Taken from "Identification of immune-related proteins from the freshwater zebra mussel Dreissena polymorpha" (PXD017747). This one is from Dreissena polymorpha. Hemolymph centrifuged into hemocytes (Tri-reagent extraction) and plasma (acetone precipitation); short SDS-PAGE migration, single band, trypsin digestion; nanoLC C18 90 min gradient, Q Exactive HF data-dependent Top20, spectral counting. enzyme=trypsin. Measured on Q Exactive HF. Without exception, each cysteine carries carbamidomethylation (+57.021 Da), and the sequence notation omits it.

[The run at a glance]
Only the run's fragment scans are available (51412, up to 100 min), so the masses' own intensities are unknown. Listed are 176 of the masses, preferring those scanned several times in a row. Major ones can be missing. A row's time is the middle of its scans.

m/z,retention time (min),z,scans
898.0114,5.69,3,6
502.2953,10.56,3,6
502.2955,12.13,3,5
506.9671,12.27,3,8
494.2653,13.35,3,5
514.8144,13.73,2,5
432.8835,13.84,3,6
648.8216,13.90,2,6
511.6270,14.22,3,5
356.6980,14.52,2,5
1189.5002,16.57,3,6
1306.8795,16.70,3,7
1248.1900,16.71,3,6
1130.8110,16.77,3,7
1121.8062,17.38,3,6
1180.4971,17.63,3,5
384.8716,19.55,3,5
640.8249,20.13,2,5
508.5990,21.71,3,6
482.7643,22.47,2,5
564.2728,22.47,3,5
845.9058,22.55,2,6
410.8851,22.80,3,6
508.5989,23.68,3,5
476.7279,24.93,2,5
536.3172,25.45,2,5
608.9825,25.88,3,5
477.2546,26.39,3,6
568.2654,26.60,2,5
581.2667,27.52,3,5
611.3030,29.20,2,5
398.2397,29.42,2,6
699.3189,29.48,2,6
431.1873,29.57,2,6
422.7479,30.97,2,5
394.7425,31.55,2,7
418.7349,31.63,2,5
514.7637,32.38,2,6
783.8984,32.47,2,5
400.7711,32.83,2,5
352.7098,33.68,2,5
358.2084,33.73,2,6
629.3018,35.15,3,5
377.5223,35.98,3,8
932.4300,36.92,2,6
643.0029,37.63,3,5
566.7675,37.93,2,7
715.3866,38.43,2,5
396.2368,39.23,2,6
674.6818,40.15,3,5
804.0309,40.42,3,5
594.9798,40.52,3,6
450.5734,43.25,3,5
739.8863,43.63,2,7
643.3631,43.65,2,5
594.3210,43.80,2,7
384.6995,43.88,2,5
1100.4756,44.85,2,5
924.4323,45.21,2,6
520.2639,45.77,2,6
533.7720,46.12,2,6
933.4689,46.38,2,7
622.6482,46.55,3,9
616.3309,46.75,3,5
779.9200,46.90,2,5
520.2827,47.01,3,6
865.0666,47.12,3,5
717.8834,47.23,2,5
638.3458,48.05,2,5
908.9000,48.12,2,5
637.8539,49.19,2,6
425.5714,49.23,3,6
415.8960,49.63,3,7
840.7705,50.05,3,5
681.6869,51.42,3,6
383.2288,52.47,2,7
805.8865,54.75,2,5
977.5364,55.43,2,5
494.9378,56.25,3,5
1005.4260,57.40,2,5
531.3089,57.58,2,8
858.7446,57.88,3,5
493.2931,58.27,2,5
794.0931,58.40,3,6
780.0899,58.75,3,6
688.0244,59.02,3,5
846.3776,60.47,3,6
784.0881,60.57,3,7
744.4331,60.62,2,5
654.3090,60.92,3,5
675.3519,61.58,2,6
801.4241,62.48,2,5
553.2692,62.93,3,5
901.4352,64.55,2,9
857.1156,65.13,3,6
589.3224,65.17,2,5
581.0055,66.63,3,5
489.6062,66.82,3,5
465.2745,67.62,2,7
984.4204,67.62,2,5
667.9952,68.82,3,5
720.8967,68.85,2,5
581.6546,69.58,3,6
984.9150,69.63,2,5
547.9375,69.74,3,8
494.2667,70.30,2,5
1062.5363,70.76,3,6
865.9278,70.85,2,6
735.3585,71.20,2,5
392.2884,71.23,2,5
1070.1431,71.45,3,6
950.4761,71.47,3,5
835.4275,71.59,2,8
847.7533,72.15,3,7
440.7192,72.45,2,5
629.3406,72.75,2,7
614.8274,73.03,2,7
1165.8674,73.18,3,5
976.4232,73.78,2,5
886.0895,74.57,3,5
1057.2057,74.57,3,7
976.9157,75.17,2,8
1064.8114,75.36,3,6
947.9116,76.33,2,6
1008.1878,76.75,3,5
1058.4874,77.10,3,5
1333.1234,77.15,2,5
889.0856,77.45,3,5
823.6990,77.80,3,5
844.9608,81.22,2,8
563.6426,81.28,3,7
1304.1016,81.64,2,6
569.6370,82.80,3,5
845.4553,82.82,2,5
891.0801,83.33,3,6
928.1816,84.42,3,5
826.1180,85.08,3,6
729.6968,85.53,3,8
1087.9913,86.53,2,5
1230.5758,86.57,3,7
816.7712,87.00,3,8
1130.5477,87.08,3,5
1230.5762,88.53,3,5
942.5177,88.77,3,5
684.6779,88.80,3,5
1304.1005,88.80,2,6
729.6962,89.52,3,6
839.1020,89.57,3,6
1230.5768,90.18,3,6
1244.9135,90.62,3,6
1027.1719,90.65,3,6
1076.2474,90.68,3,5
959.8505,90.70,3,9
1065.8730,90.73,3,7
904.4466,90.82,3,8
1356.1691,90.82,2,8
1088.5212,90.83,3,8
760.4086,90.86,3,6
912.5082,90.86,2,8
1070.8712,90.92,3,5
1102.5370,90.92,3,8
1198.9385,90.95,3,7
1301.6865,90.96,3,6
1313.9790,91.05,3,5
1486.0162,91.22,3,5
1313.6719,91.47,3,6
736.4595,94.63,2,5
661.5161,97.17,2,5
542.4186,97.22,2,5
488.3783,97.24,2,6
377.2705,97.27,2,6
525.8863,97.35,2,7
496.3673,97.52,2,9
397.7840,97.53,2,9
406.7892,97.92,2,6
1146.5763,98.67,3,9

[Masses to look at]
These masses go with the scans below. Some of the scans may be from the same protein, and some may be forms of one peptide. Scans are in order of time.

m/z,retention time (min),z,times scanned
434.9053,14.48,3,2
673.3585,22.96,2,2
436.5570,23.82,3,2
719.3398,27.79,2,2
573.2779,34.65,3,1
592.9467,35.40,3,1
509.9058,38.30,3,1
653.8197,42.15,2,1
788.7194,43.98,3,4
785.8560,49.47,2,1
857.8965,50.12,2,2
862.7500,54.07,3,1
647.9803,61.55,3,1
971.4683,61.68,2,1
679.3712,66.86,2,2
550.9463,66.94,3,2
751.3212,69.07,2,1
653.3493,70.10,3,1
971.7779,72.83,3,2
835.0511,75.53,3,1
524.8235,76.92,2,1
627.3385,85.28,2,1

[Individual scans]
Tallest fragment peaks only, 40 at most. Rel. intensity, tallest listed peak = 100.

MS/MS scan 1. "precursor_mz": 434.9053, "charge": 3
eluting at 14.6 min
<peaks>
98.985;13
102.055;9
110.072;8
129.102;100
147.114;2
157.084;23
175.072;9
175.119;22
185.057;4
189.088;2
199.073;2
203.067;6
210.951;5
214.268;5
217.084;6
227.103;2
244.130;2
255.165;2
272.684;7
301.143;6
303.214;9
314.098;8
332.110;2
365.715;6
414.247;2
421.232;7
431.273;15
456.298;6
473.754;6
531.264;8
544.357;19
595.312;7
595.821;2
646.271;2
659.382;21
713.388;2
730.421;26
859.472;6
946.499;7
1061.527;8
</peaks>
Candidate: LKDSEADLQKR (99%)
Source protein: Septin-7 (DPMN_193082, A0A9D3Y618)
Matched peaks:
ion	m/z
y1	175.12
y2	303.21
y3	431.27
y4	544.36
y4^2	272.68
y5	659.38
y6	730.42
y6^2	365.72
y7	859.47
y8	946.50
y8^2	473.75
y9	1061.53
y9^2	531.26
y10^2	595.31
y3-NH3	414.25
y6-NH3	713.39
y7-H2O^2	421.23
int. DS-CO	175.07
int. DS-H2O	185.06
int. SE-CO	189.09
int. SE-H2O	199.07
int. DS	203.07
int. SE	217.08
int. KD	244.13
int. DSE-H2O	314.10
int. DSE	332.11
imm E	102.06

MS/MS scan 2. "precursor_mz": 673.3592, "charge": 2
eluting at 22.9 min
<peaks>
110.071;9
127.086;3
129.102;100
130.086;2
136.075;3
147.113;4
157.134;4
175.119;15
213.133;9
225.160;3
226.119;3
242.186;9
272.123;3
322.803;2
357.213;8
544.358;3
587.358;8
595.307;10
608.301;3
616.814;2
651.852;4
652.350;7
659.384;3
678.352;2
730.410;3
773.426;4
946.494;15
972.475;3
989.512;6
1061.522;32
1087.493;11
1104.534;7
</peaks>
Against scan 1, this peptide measures about 43.01 Da heavier. Shared peaks include scan 1's y1. Shifted by that mass, divided by the ion's charge: scan 1's y4 to 587.36, y6 to 773.43, y9 to 1104.53, y10^2 to 616.81.
Candidate: LKDSEADLQK[Carbamyl]R (55%)
Source protein: Septin-7 (DPMN_193082, A0A9D3Y618), if the peptide is right
Matched peaks:
ion	m/z
y1	175.12
y4	587.36
y6	773.43
y9	1104.53
y10^2	616.81
b2	242.19
b3	357.21
y8-NH3	972.48
y9-NH3	1087.49
y10-NH3^2	608.30
b2-NH3	225.16

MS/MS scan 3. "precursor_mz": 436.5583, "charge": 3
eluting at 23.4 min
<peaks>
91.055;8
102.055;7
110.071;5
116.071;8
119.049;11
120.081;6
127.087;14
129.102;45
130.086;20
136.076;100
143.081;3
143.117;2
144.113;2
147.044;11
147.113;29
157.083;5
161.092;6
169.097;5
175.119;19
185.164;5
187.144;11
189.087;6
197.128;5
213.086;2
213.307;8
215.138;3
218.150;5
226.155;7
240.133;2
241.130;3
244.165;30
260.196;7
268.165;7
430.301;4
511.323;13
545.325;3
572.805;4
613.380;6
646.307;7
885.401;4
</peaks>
Candidate: YGGENNKDGLIK (99%)
Source protein: Thioredoxin domain-containing protein (DPMN_031692, A0A9D4M3L0)
Matched peaks:
ion	m/z
y1	147.11
y2	260.20
y3^2	187.14
y4	430.30
y5	545.33
y11^2	572.81
y1-H2O	129.10
y1-NH3	130.09
imm E	102.06
imm Y	136.08

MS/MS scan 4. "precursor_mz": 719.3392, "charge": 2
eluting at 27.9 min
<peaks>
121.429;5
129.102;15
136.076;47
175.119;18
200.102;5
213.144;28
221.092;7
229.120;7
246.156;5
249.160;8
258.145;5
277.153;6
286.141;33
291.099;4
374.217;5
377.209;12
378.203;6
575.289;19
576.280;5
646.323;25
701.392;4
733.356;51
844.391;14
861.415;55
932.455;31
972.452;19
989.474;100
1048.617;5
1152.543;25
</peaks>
Candidate: GDLYGAQSASNQAR (99%)
Source protein: Proline-rich transmembrane protein 1 (DPMN_149565, A0A9D4FG29)
Matched peaks:
ion	m/z
y1	175.12
y2	246.16
y3	374.22
y5	575.29
y6	646.32
y7	733.36
y8	861.42
y9	932.46
y10	989.47
y11	1152.54
b3	286.14
y8-NH3	844.39
y10-NH3	972.45
a3	258.15
int. AQ	200.10
int. YG	221.09
int. DL	229.12
int. LY-CO	249.16
int. LY	277.15
imm Y	136.08

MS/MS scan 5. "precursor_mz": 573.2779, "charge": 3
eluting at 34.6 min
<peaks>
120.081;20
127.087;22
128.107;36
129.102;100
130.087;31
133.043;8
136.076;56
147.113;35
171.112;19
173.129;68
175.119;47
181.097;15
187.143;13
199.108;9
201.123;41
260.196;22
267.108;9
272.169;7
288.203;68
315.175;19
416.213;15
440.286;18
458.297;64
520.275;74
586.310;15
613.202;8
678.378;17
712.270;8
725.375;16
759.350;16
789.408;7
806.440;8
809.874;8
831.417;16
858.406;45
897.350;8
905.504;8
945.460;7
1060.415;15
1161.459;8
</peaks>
Candidate: VTCGEHEVQGYPTLK (99%)
Source protein: Thioredoxin domain-containing protein (DPMN_031692, A0A9D4M3L0)
Matched peaks:
ion	m/z
y1	147.11
y2	260.20
y4	458.30
y6	678.38
y7	806.44
y8	905.50
y10^2	586.31
y13^2	759.35
y14^2	809.87
b2	201.12
y1-H2O	129.10
y1-NH3	130.09
y4-H2O	440.29
y7-NH3	789.41
a2	173.13
int. PT-CO	171.11
int. PT-H2O	181.10
int. PT	199.11
int. EH	267.11
imm C(cam)	133.04
imm Y	136.08

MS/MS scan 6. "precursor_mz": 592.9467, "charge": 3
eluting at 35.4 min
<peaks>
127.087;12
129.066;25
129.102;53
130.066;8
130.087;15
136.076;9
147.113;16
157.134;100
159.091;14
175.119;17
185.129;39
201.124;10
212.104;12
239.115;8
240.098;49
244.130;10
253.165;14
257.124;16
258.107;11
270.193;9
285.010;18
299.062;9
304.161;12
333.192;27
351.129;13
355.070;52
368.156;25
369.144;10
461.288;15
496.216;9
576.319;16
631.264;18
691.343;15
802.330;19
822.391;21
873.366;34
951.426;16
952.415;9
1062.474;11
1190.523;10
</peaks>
Candidate: ALEQQQQEMDDKWK (99%)
Source protein: Septin-7 (DPMN_193082, A0A9D3Y618)
Matched peaks:
ion	m/z
y1	147.11
y2	333.19
y3	461.29
y4	576.32
y5	691.34
y6	822.39
y7	951.43
b2	185.13
y1-H2O	129.10
y1-NH3	130.09
y9-NH3	1190.52
a2	157.13
imm W	159.09

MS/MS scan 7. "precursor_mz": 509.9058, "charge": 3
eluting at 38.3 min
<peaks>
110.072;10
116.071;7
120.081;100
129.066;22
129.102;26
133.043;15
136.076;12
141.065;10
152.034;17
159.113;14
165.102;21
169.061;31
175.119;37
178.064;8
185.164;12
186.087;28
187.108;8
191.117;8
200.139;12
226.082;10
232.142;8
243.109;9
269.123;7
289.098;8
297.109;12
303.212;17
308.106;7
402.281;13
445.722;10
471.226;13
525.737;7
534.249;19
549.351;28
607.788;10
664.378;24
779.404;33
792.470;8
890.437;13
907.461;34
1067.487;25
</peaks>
Candidate: GQGAFCQDDFVKR (99%)
Source protein: Uncharacterized protein (DPMN_015265, A0A9D4NB96)
Matched peaks:
ion	m/z
y1	175.12
y2	303.21
y3	402.28
y4	549.35
y5	664.38
y6	779.40
y7	907.46
y8	1067.49
y8^2	534.25
y9^2	607.79
b2	186.09
b3	243.11
y7-NH3	890.44
y7-NH3^2	445.72
y8-NH3^2	525.74
b2-NH3	169.06
b3-NH3	226.08
int. GA	129.07
int. CQ	289.10
int. FC	308.11
imm F	120.08
imm C(cam)	133.04

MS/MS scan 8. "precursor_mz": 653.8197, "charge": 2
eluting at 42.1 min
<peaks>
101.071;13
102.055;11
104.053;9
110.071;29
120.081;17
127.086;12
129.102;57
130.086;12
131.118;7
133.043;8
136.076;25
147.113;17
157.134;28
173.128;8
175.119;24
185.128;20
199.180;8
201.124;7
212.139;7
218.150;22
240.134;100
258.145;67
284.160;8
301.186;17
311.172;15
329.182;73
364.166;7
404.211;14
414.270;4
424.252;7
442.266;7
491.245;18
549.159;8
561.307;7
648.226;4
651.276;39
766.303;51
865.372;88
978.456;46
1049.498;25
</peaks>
Candidate: GSLAIVDCSGEAK (99%)
Source protein: Thioredoxin domain-containing protein (DPMN_031692, A0A9D4M3L0)
Matched peaks:
ion	m/z
y1	147.11
y2	218.15
y4	404.21
y5	491.25
y6	651.28
y7	766.30
y8	865.37
y9	978.46
y10	1049.50
b3	258.15
b4	329.18
b5	442.27
y1-H2O	129.10
y1-NH3	130.09
y2-NH3	201.12
b3-H2O	240.13
b4-H2O	311.17
b5-H2O	424.25
a4	301.19
a5	414.27
int. LA-CO	157.13
int. LA	185.13
imm E	102.06
imm C(cam)	133.04

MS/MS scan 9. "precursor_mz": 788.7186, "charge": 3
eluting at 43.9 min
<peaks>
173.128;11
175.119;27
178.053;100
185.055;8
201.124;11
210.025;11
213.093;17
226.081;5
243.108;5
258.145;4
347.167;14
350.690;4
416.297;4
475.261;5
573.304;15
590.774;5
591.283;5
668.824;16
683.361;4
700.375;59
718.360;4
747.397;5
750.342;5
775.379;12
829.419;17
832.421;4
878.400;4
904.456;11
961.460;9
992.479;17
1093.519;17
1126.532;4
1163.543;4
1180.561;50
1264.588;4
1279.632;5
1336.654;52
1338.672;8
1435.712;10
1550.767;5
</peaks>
Candidate: ISNQNGSLN[Deamidated]VGVSTYEPQKGDR (55%); ISNQN[Deamidated]GSLNVGVSTYEPQKGDR (35%)
The fragments leave the site open.
Source protein: Transcobalamin-like C-terminal domain-containing protein (DPMN_089122, A0A9D4KVD0)
Matched peaks under the best match:
ion	m/z
y1	175.12
y3	347.17
y4	475.26
y6	700.38
y6^2	350.69
y7	829.42
y8	992.48
y9	1093.52
y10	1180.56
y10^2	590.77
y11	1279.63
y12	1336.65
y12^2	668.82
y13	1435.71
y13^2	718.36
y14	1550.77
y15^2	832.42
y17^2	904.46
y18^2	961.46
b2	201.12
y10-NH3	1163.54
a2	173.13
int. NQ	243.11
int. GSL	258.15

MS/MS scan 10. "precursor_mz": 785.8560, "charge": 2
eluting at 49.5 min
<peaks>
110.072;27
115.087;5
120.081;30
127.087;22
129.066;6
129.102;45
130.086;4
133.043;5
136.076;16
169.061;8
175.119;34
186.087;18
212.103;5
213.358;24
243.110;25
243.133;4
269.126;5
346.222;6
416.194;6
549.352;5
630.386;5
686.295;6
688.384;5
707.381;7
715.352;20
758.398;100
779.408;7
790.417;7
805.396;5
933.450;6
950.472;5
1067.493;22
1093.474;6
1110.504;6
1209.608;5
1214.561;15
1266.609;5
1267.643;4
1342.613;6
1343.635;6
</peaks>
Compared with scan 7, the neutral mass is about 43.00 Da heavier. Recurring here: that scan's b2, b3 and y1. Shifted by that mass: scan 7's y2 to 346.22, y5 to 707.38, y7 to 950.47, y8 to 1110.50.
Candidate: GQGAFCQDDFVK[Carbamyl]R (85%)
Source protein: Uncharacterized protein (DPMN_015265, A0A9D4NB96)
Matched peaks:
ion	m/z
y1	175.12
y2	346.22
y5	707.38
y7	950.47
y8	1110.50
b2	186.09
b3	243.11
y6-NH3	805.40
y7-NH3	933.45
y8-NH3	1093.47
b2-NH3	169.06
imm F	120.08
imm C(cam)	133.04

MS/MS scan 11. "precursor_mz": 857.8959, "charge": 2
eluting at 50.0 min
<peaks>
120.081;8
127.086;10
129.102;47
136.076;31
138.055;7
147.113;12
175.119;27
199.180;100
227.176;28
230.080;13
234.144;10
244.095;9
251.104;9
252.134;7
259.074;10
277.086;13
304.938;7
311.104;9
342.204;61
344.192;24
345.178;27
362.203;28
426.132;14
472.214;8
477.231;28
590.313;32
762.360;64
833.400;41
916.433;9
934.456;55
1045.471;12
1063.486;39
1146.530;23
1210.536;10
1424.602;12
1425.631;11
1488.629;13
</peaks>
Candidate: LIDYM[Oxidation]ETAGDIDQSK (99%)
Source protein: Transcobalamin-like C-terminal domain-containing protein (DPMN_089122, A0A9D4KVD0)
Matched peaks:
ion	m/z
y1	147.11
y2	234.14
y3	362.20
y4	477.23
y5	590.31
y7	762.36
y8	833.40
y9	934.46
y10	1063.49
y11	1210.54
y13	1488.63
b2	227.18
b3	342.20
y1-H2O	129.10
y3-H2O	344.19
y3-NH3	345.18
y9-H2O	916.43
y10-H2O	1045.47
y11-CH4SO	1146.53
a2	199.18
int. DQ	244.10
int. M[Oxidation]E-H2O	259.07
int. M[Oxidation]E	277.09
int. YM[Oxidation]	311.10
int. DYM[Oxidation]	426.13
imm Y	136.08

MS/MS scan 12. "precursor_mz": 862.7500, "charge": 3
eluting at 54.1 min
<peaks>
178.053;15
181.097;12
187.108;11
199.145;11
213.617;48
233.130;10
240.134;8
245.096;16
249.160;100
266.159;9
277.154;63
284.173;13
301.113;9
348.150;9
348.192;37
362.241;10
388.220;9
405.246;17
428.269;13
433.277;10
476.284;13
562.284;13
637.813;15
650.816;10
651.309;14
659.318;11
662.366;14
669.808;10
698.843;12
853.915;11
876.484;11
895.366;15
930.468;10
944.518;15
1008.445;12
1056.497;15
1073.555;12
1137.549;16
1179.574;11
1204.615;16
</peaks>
Candidate: no peptide assigned

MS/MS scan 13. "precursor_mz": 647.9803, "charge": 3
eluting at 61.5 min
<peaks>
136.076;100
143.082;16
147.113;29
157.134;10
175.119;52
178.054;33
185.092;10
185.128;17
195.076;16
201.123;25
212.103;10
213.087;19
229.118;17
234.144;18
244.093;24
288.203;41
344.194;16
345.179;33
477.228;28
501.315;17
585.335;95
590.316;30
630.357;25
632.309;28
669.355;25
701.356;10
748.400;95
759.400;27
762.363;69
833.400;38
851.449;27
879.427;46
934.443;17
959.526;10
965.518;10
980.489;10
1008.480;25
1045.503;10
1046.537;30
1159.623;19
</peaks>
Compared with scan 11, this peptide measures about 227.14 Da heavier. The peaks in common include scan 11's y1, y2, y4, y5, y7, y8 and y9.
Candidate: SRLIDYMETAGDIDQSK (99%)
Source protein: Transcobalamin-like C-terminal domain-containing protein (DPMN_089122, A0A9D4KVD0)
Matched peaks:
ion	m/z
y1	147.11
y2	234.14
y4	477.23
y5	590.32
y7	762.36
y8	833.40
y9	934.44
b5	585.34
b6	748.40
b8	1008.48
y3-H2O	344.19
y3-NH3	345.18
a8	980.49
int. ID-CO	201.12
int. ID	229.12
int. DQ	244.09
imm Y	136.08

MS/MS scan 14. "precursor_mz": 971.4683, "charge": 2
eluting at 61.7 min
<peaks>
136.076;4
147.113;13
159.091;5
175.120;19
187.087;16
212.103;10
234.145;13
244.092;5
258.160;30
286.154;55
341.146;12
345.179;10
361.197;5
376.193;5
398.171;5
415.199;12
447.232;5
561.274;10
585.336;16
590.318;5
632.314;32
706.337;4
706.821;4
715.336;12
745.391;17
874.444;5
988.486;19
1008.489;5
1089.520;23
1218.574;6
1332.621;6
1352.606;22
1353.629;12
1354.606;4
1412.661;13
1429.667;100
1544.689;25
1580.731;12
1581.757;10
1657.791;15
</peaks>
Same neutral mass as scan 13, at another charge and at about the same time. Shared peaks include scan 13's b5, b8, y1, y2 and y5.
Candidate: SRLIDYMETAGDIDQSK (90%)
Source protein: Transcobalamin-like C-terminal domain-containing protein (DPMN_089122, A0A9D4KVD0)
Matched peaks:
ion	m/z
y1	147.11
y2	234.15
y5	590.32
b5	585.34
b8	1008.49
b12	1352.61
b14	1580.73
y3-NH3	345.18
imm Y	136.08
Likely also present: VWLDPNETNEIANANSR [z=2] - y1 175.12, b2 286.15, y3 376.19, y4 447.23, y5 561.27, y6 632.31, y7 745.39, y8 874.44, y9 988.49, y11 1218.57, y12 1332.62, y13 1429.67, y14 1544.69

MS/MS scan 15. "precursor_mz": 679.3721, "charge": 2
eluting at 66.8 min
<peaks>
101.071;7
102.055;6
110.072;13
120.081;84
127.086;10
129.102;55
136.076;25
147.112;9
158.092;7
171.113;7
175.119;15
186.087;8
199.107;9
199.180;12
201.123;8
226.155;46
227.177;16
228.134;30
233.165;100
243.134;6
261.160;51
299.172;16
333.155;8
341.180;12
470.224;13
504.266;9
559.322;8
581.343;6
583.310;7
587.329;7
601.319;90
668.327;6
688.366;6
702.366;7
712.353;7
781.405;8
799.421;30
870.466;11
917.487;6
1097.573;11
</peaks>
Candidate: FILNAPTPKDEL (99%)
Source protein: Thioredoxin domain-containing protein (DPMN_031692, A0A9D4M3L0)
Matched peaks:
ion	m/z
y4	504.27
y5	601.32
y6	702.37
y7	799.42
y8	870.47
y10	1097.57
b2	261.16
b5	559.32
y2-H2O	243.13
y5-H2O	583.31
y7-H2O	781.41
a2	233.17
int. NA-CO	158.09
int. PT-CO	171.11
int. NA	186.09
int. PT	199.11
int. IL-CO	199.18
int. PK	226.16
int. IL	227.18
int. LN	228.13
int. LNA	299.17
int. PKD	341.18
int. PKDE	470.22
int. PTPKDE	668.33
imm E	102.06
imm F	120.08

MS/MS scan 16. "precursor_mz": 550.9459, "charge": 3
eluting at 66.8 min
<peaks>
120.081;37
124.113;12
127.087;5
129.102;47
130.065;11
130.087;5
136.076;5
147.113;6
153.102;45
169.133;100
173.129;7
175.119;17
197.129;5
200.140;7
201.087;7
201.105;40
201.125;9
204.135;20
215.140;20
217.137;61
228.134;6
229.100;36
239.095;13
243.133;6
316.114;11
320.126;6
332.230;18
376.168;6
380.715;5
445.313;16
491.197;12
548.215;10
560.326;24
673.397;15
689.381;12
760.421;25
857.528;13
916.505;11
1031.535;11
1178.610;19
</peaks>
Candidate: LMPMFDGVAEDIKGK (99%)
Source protein: Thioredoxin domain-containing protein (DPMN_031692, A0A9D4M3L0)
Matched peaks:
ion	m/z
y1	147.11
y2	204.14
y3	332.23
y4	445.31
y6	689.38
y7	760.42
y7^2	380.72
y9	916.51
y10	1031.54
y11	1178.61
y1-H2O	129.10
y1-NH3	130.09
a2	217.14
int. GVA	228.13
int. AED	316.11
int. FDG	320.13
int. PMF	376.17
int. PMFD	491.20
int. PMFDG	548.22
imm F	120.08

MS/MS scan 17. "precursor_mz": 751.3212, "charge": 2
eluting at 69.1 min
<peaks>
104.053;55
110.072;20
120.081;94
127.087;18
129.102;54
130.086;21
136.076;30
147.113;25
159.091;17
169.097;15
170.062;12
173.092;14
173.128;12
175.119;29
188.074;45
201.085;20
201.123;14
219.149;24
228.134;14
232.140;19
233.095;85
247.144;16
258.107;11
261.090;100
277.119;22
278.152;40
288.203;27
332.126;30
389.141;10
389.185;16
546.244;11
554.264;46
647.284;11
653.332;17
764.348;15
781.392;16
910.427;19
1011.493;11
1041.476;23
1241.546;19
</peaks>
Candidate: MEAEMEQVFEMK (99%)
Source protein: Septin-7 (DPMN_193082, A0A9D3Y618)
Matched peaks:
ion	m/z
y1	147.11
y2	278.15
y4	554.26
y5	653.33
y6	781.39
y7	910.43
y8	1041.48
y10	1241.55
b2	261.09
b3	332.13
y1-H2O	129.10
y1-NH3	130.09
y3-H2O	389.19
a2	233.10
int. EA-CO	173.09
int. EA	201.09
int. VF-CO	219.15
int. QV	228.13
int. VF	247.14
int. EQ	258.11
int. FE	277.12
imm M	104.05
imm F	120.08

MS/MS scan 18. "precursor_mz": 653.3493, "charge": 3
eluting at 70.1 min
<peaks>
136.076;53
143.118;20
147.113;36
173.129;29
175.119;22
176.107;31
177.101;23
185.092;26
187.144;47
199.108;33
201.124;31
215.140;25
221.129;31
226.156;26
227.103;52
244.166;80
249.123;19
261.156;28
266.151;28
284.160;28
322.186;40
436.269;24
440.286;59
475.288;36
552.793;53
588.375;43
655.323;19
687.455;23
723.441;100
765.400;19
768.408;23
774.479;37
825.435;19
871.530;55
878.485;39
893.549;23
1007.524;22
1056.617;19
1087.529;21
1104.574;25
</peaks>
Candidate: KPPGAM[Oxidation]GIGFDPSVLSQLK (99%)
Source protein: Uncharacterized protein (DPMN_170874, A0A9D4DZ90)
Matched peaks:
ion	m/z
y1	147.11
y4	475.29
y5	588.38
y7	774.48
y8	871.53
y8^2	436.27
b2	226.16
b7	655.32
b8	768.41
b9	825.44
b11	1087.53
int. PSV-H2O	266.15
int. PSV	284.16

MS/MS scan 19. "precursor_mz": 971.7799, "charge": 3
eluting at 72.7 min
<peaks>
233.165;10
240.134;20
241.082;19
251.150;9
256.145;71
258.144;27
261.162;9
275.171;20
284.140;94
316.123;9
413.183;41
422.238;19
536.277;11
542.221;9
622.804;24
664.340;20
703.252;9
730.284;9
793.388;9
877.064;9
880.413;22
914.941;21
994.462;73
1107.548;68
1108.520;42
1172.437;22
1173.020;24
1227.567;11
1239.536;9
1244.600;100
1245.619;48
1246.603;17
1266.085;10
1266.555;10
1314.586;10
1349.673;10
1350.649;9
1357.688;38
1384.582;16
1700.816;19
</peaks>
Candidate: GDLPWEEEEGAEDVIHINSEQNFQK (99%)
Source protein: Thioredoxin domain-containing protein (DPMN_031692, A0A9D4M3L0)
Matched peaks:
ion	m/z
y2	275.17
y3	422.24
y4	536.28
y5	664.34
y6	793.39
y7	880.41
y8	994.46
y9	1107.55
y10	1244.60
y10^2	622.80
y11	1357.69
y14	1700.82
y16^2	914.94
y19^2	1108.52
y20^2	1173.02
y21^2	1266.09
y22^2	1314.59
y10-NH3	1227.57
a3	258.14
int. IH	251.15
int. PW-CO	256.15
int. PW	284.14
int. PWE	413.18
int. PWEE	542.22

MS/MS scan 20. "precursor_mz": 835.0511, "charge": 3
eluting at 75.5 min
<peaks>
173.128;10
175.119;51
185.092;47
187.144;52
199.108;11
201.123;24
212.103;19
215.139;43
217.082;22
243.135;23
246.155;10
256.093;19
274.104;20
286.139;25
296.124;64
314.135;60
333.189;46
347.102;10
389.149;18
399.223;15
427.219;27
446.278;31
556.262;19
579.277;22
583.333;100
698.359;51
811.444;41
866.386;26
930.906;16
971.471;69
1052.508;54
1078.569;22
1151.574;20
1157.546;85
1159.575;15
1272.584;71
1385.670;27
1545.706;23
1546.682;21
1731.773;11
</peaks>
Candidate: ITPSELEGECLDWCLDHLSAR via the M+2 peak (99%)
Source protein: PPM-type phosphatase domain-containing protein (DPMN_001381, A0A9D4MJ81)
Matched peaks:
ion	m/z
y1	175.12
y2	246.16
y3	333.19
y4	446.28
y5	583.33
y6	698.36
y7	811.44
y8	971.47
y9	1157.55
y9^2	579.28
y10	1272.58
y11	1385.67
y12	1545.71
y14	1731.77
y14^2	866.39
y15^2	930.91
b2	215.14
b4	399.22
a2	187.14
int. LS-CO	173.13
int. PS	185.09
int. TP	199.11
int. LS	201.12
int. SE	217.08
int. EL	243.14
int. TPS	286.14
int. PSE-H2O	296.12
int. PSE	314.14
int. GEC	347.10
int. CLD	389.15
int. PSEL	427.22
int. PSELE	556.26

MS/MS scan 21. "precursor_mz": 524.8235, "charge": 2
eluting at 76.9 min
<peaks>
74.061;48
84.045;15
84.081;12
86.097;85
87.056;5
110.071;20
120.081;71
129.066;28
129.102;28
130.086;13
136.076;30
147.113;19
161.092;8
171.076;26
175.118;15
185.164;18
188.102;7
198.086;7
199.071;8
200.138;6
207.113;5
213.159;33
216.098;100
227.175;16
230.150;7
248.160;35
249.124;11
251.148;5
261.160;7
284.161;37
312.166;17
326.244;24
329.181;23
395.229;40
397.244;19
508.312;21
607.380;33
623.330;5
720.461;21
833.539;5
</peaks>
Candidate: TNLLVIFTK (99%)
Source protein: Thioredoxin domain-containing protein (DPMN_031692, A0A9D4M3L0)
Matched peaks:
ion	m/z
y1	147.11
y2	248.16
y3	395.23
y4	508.31
y5	607.38
y6	720.46
b2	216.10
b3	329.18
y1-H2O	129.10
y1-NH3	130.09
y2-H2O	230.15
b2-H2O	198.09
b2-NH3	199.07
a1	74.06
a2	188.10
int. LV-CO	185.16
int. LV	213.16
int. LL	227.18
int. FT	249.12
int. IF	261.16
int. LLV	326.24
imm K-NH3	84.08
imm L/I	86.10
imm N	87.06
imm F	120.08

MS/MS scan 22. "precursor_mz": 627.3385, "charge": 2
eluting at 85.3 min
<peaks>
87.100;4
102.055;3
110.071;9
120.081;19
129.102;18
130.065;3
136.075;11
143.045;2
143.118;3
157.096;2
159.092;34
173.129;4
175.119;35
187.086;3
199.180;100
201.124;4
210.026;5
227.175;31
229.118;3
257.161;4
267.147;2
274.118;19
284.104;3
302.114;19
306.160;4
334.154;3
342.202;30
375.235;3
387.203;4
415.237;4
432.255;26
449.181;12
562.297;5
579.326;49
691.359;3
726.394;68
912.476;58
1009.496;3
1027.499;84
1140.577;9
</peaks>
Candidate: LLDWFFGTVR (99%)
Source protein: Uncharacterized protein (DPMN_170874, A0A9D4DZ90)
Matched peaks:
ion	m/z
y1	175.12
y3	375.24
y4	432.26
y5	579.33
y6	726.39
y7	912.48
y8	1027.50
y9	1140.58
b2	227.18
b3	342.20
y2-NH3	257.16
y5-NH3	562.30
y8-H2O	1009.50
a2	199.18
int. TV-CO	173.13
int. TV	201.12
int. LD	229.12
int. DW-CO	274.12
int. DW	302.11
int. WF-CO	306.16
int. WF	334.15
int. DWF	449.18
imm F	120.08
imm W	159.09

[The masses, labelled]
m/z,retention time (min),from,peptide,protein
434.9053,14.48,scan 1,LKDSEADLQKR,Septin-7 (A0A9D3Y618)
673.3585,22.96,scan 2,LKDSEADLQK[Carbamyl]R (uncertain),"Septin-7 (A0A9D3Y618), if the peptide is right"
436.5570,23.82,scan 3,YGGENNKDGLIK,Thioredoxin domain-containing protein (A0A9D4M3L0)
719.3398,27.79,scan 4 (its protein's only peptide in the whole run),GDLYGAQSASNQAR,Proline-rich transmembrane protein 1 (A0A9D4FG29) (rests on one peptide)
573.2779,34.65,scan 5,VTCGEHEVQGYPTLK,Thioredoxin domain-containing protein (A0A9D4M3L0)
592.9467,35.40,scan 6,ALEQQQQEMDDKWK,Septin-7 (A0A9D3Y618)
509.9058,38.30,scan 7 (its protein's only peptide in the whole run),GQGAFCQDDFVKR,Uncharacterized protein (A0A9D4NB96) (rests on one peptide)
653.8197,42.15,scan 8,GSLAIVDCSGEAK,Thioredoxin domain-containing protein (A0A9D4M3L0)
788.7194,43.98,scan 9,ISNQNGSLN[Deamidated]VGVSTYEPQKGDR (site uncertain),Transcobalamin-like C-terminal domain-containing protein (A0A9D4KVD0)
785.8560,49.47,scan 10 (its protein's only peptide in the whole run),GQGAFCQDDFVK[Carbamyl]R,Uncharacterized protein (A0A9D4NB96) (rests on one peptide)
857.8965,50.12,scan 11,LIDYM[Oxidation]ETAGDIDQSK,Transcobalamin-like C-terminal domain-containing protein (A0A9D4KVD0)
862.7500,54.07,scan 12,unknown,-
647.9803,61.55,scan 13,SRLIDYMETAGDIDQSK,Transcobalamin-like C-terminal domain-containing protein (A0A9D4KVD0)
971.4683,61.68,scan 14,SRLIDYMETAGDIDQSK,Transcobalamin-like C-terminal domain-containing protein (A0A9D4KVD0)
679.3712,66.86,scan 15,FILNAPTPKDEL,Thioredoxin domain-containing protein (A0A9D4M3L0)
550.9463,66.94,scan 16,LMPMFDGVAEDIKGK,Thioredoxin domain-containing protein (A0A9D4M3L0)
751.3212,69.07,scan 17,MEAEMEQVFEMK,Septin-7 (A0A9D3Y618)
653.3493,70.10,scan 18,KPPGAM[Oxidation]GIGFDPSVLSQLK,Uncharacterized protein (A0A9D4DZ90)
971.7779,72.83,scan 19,GDLPWEEEEGAEDVIHINSEQNFQK,Thioredoxin domain-containing protein (A0A9D4M3L0)
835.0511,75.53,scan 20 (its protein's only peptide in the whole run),ITPSELEGECLDWCLDHLSAR via the M+2 peak,PPM-type phosphatase domain-containing protein (A0A9D4MJ81) (rests on one peptide)
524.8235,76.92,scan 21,TNLLVIFTK,Thioredoxin domain-containing protein (A0A9D4M3L0)
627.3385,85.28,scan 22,LLDWFFGTVR,Uncharacterized protein (A0A9D4DZ90)

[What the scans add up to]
- Scans 1, 6 and 17: 3 peptides of Septin-7 (DPMN_193082, A0A9D3Y618). These scans cover residues 412-423, 431-441 and 448-461 of its 495 residues. Scan 2 may belong here too.
- Scans 3, 5, 8, 15, 16, 19 and 21: 7 peptides of Thioredoxin domain-containing protein (DPMN_031692, A0A9D4M3L0). These scans cover residues 45-53, 61-88, 133-157, 235-246, 455-469 and 748-759 of its 759 residues.
- Scans 9, 11, 13 and 14: 3 peptides of Transcobalamin-like C-terminal domain-containing protein (DPMN_089122, A0A9D4KVD0). These scans cover residues 59-75 and 110-131 of its 139 residues.
- Scans 18 and 22: 2 peptides of Uncharacterized protein (DPMN_170874, A0A9D4DZ90). These scans cover residues 5-14 and 481-499 of its 814 residues.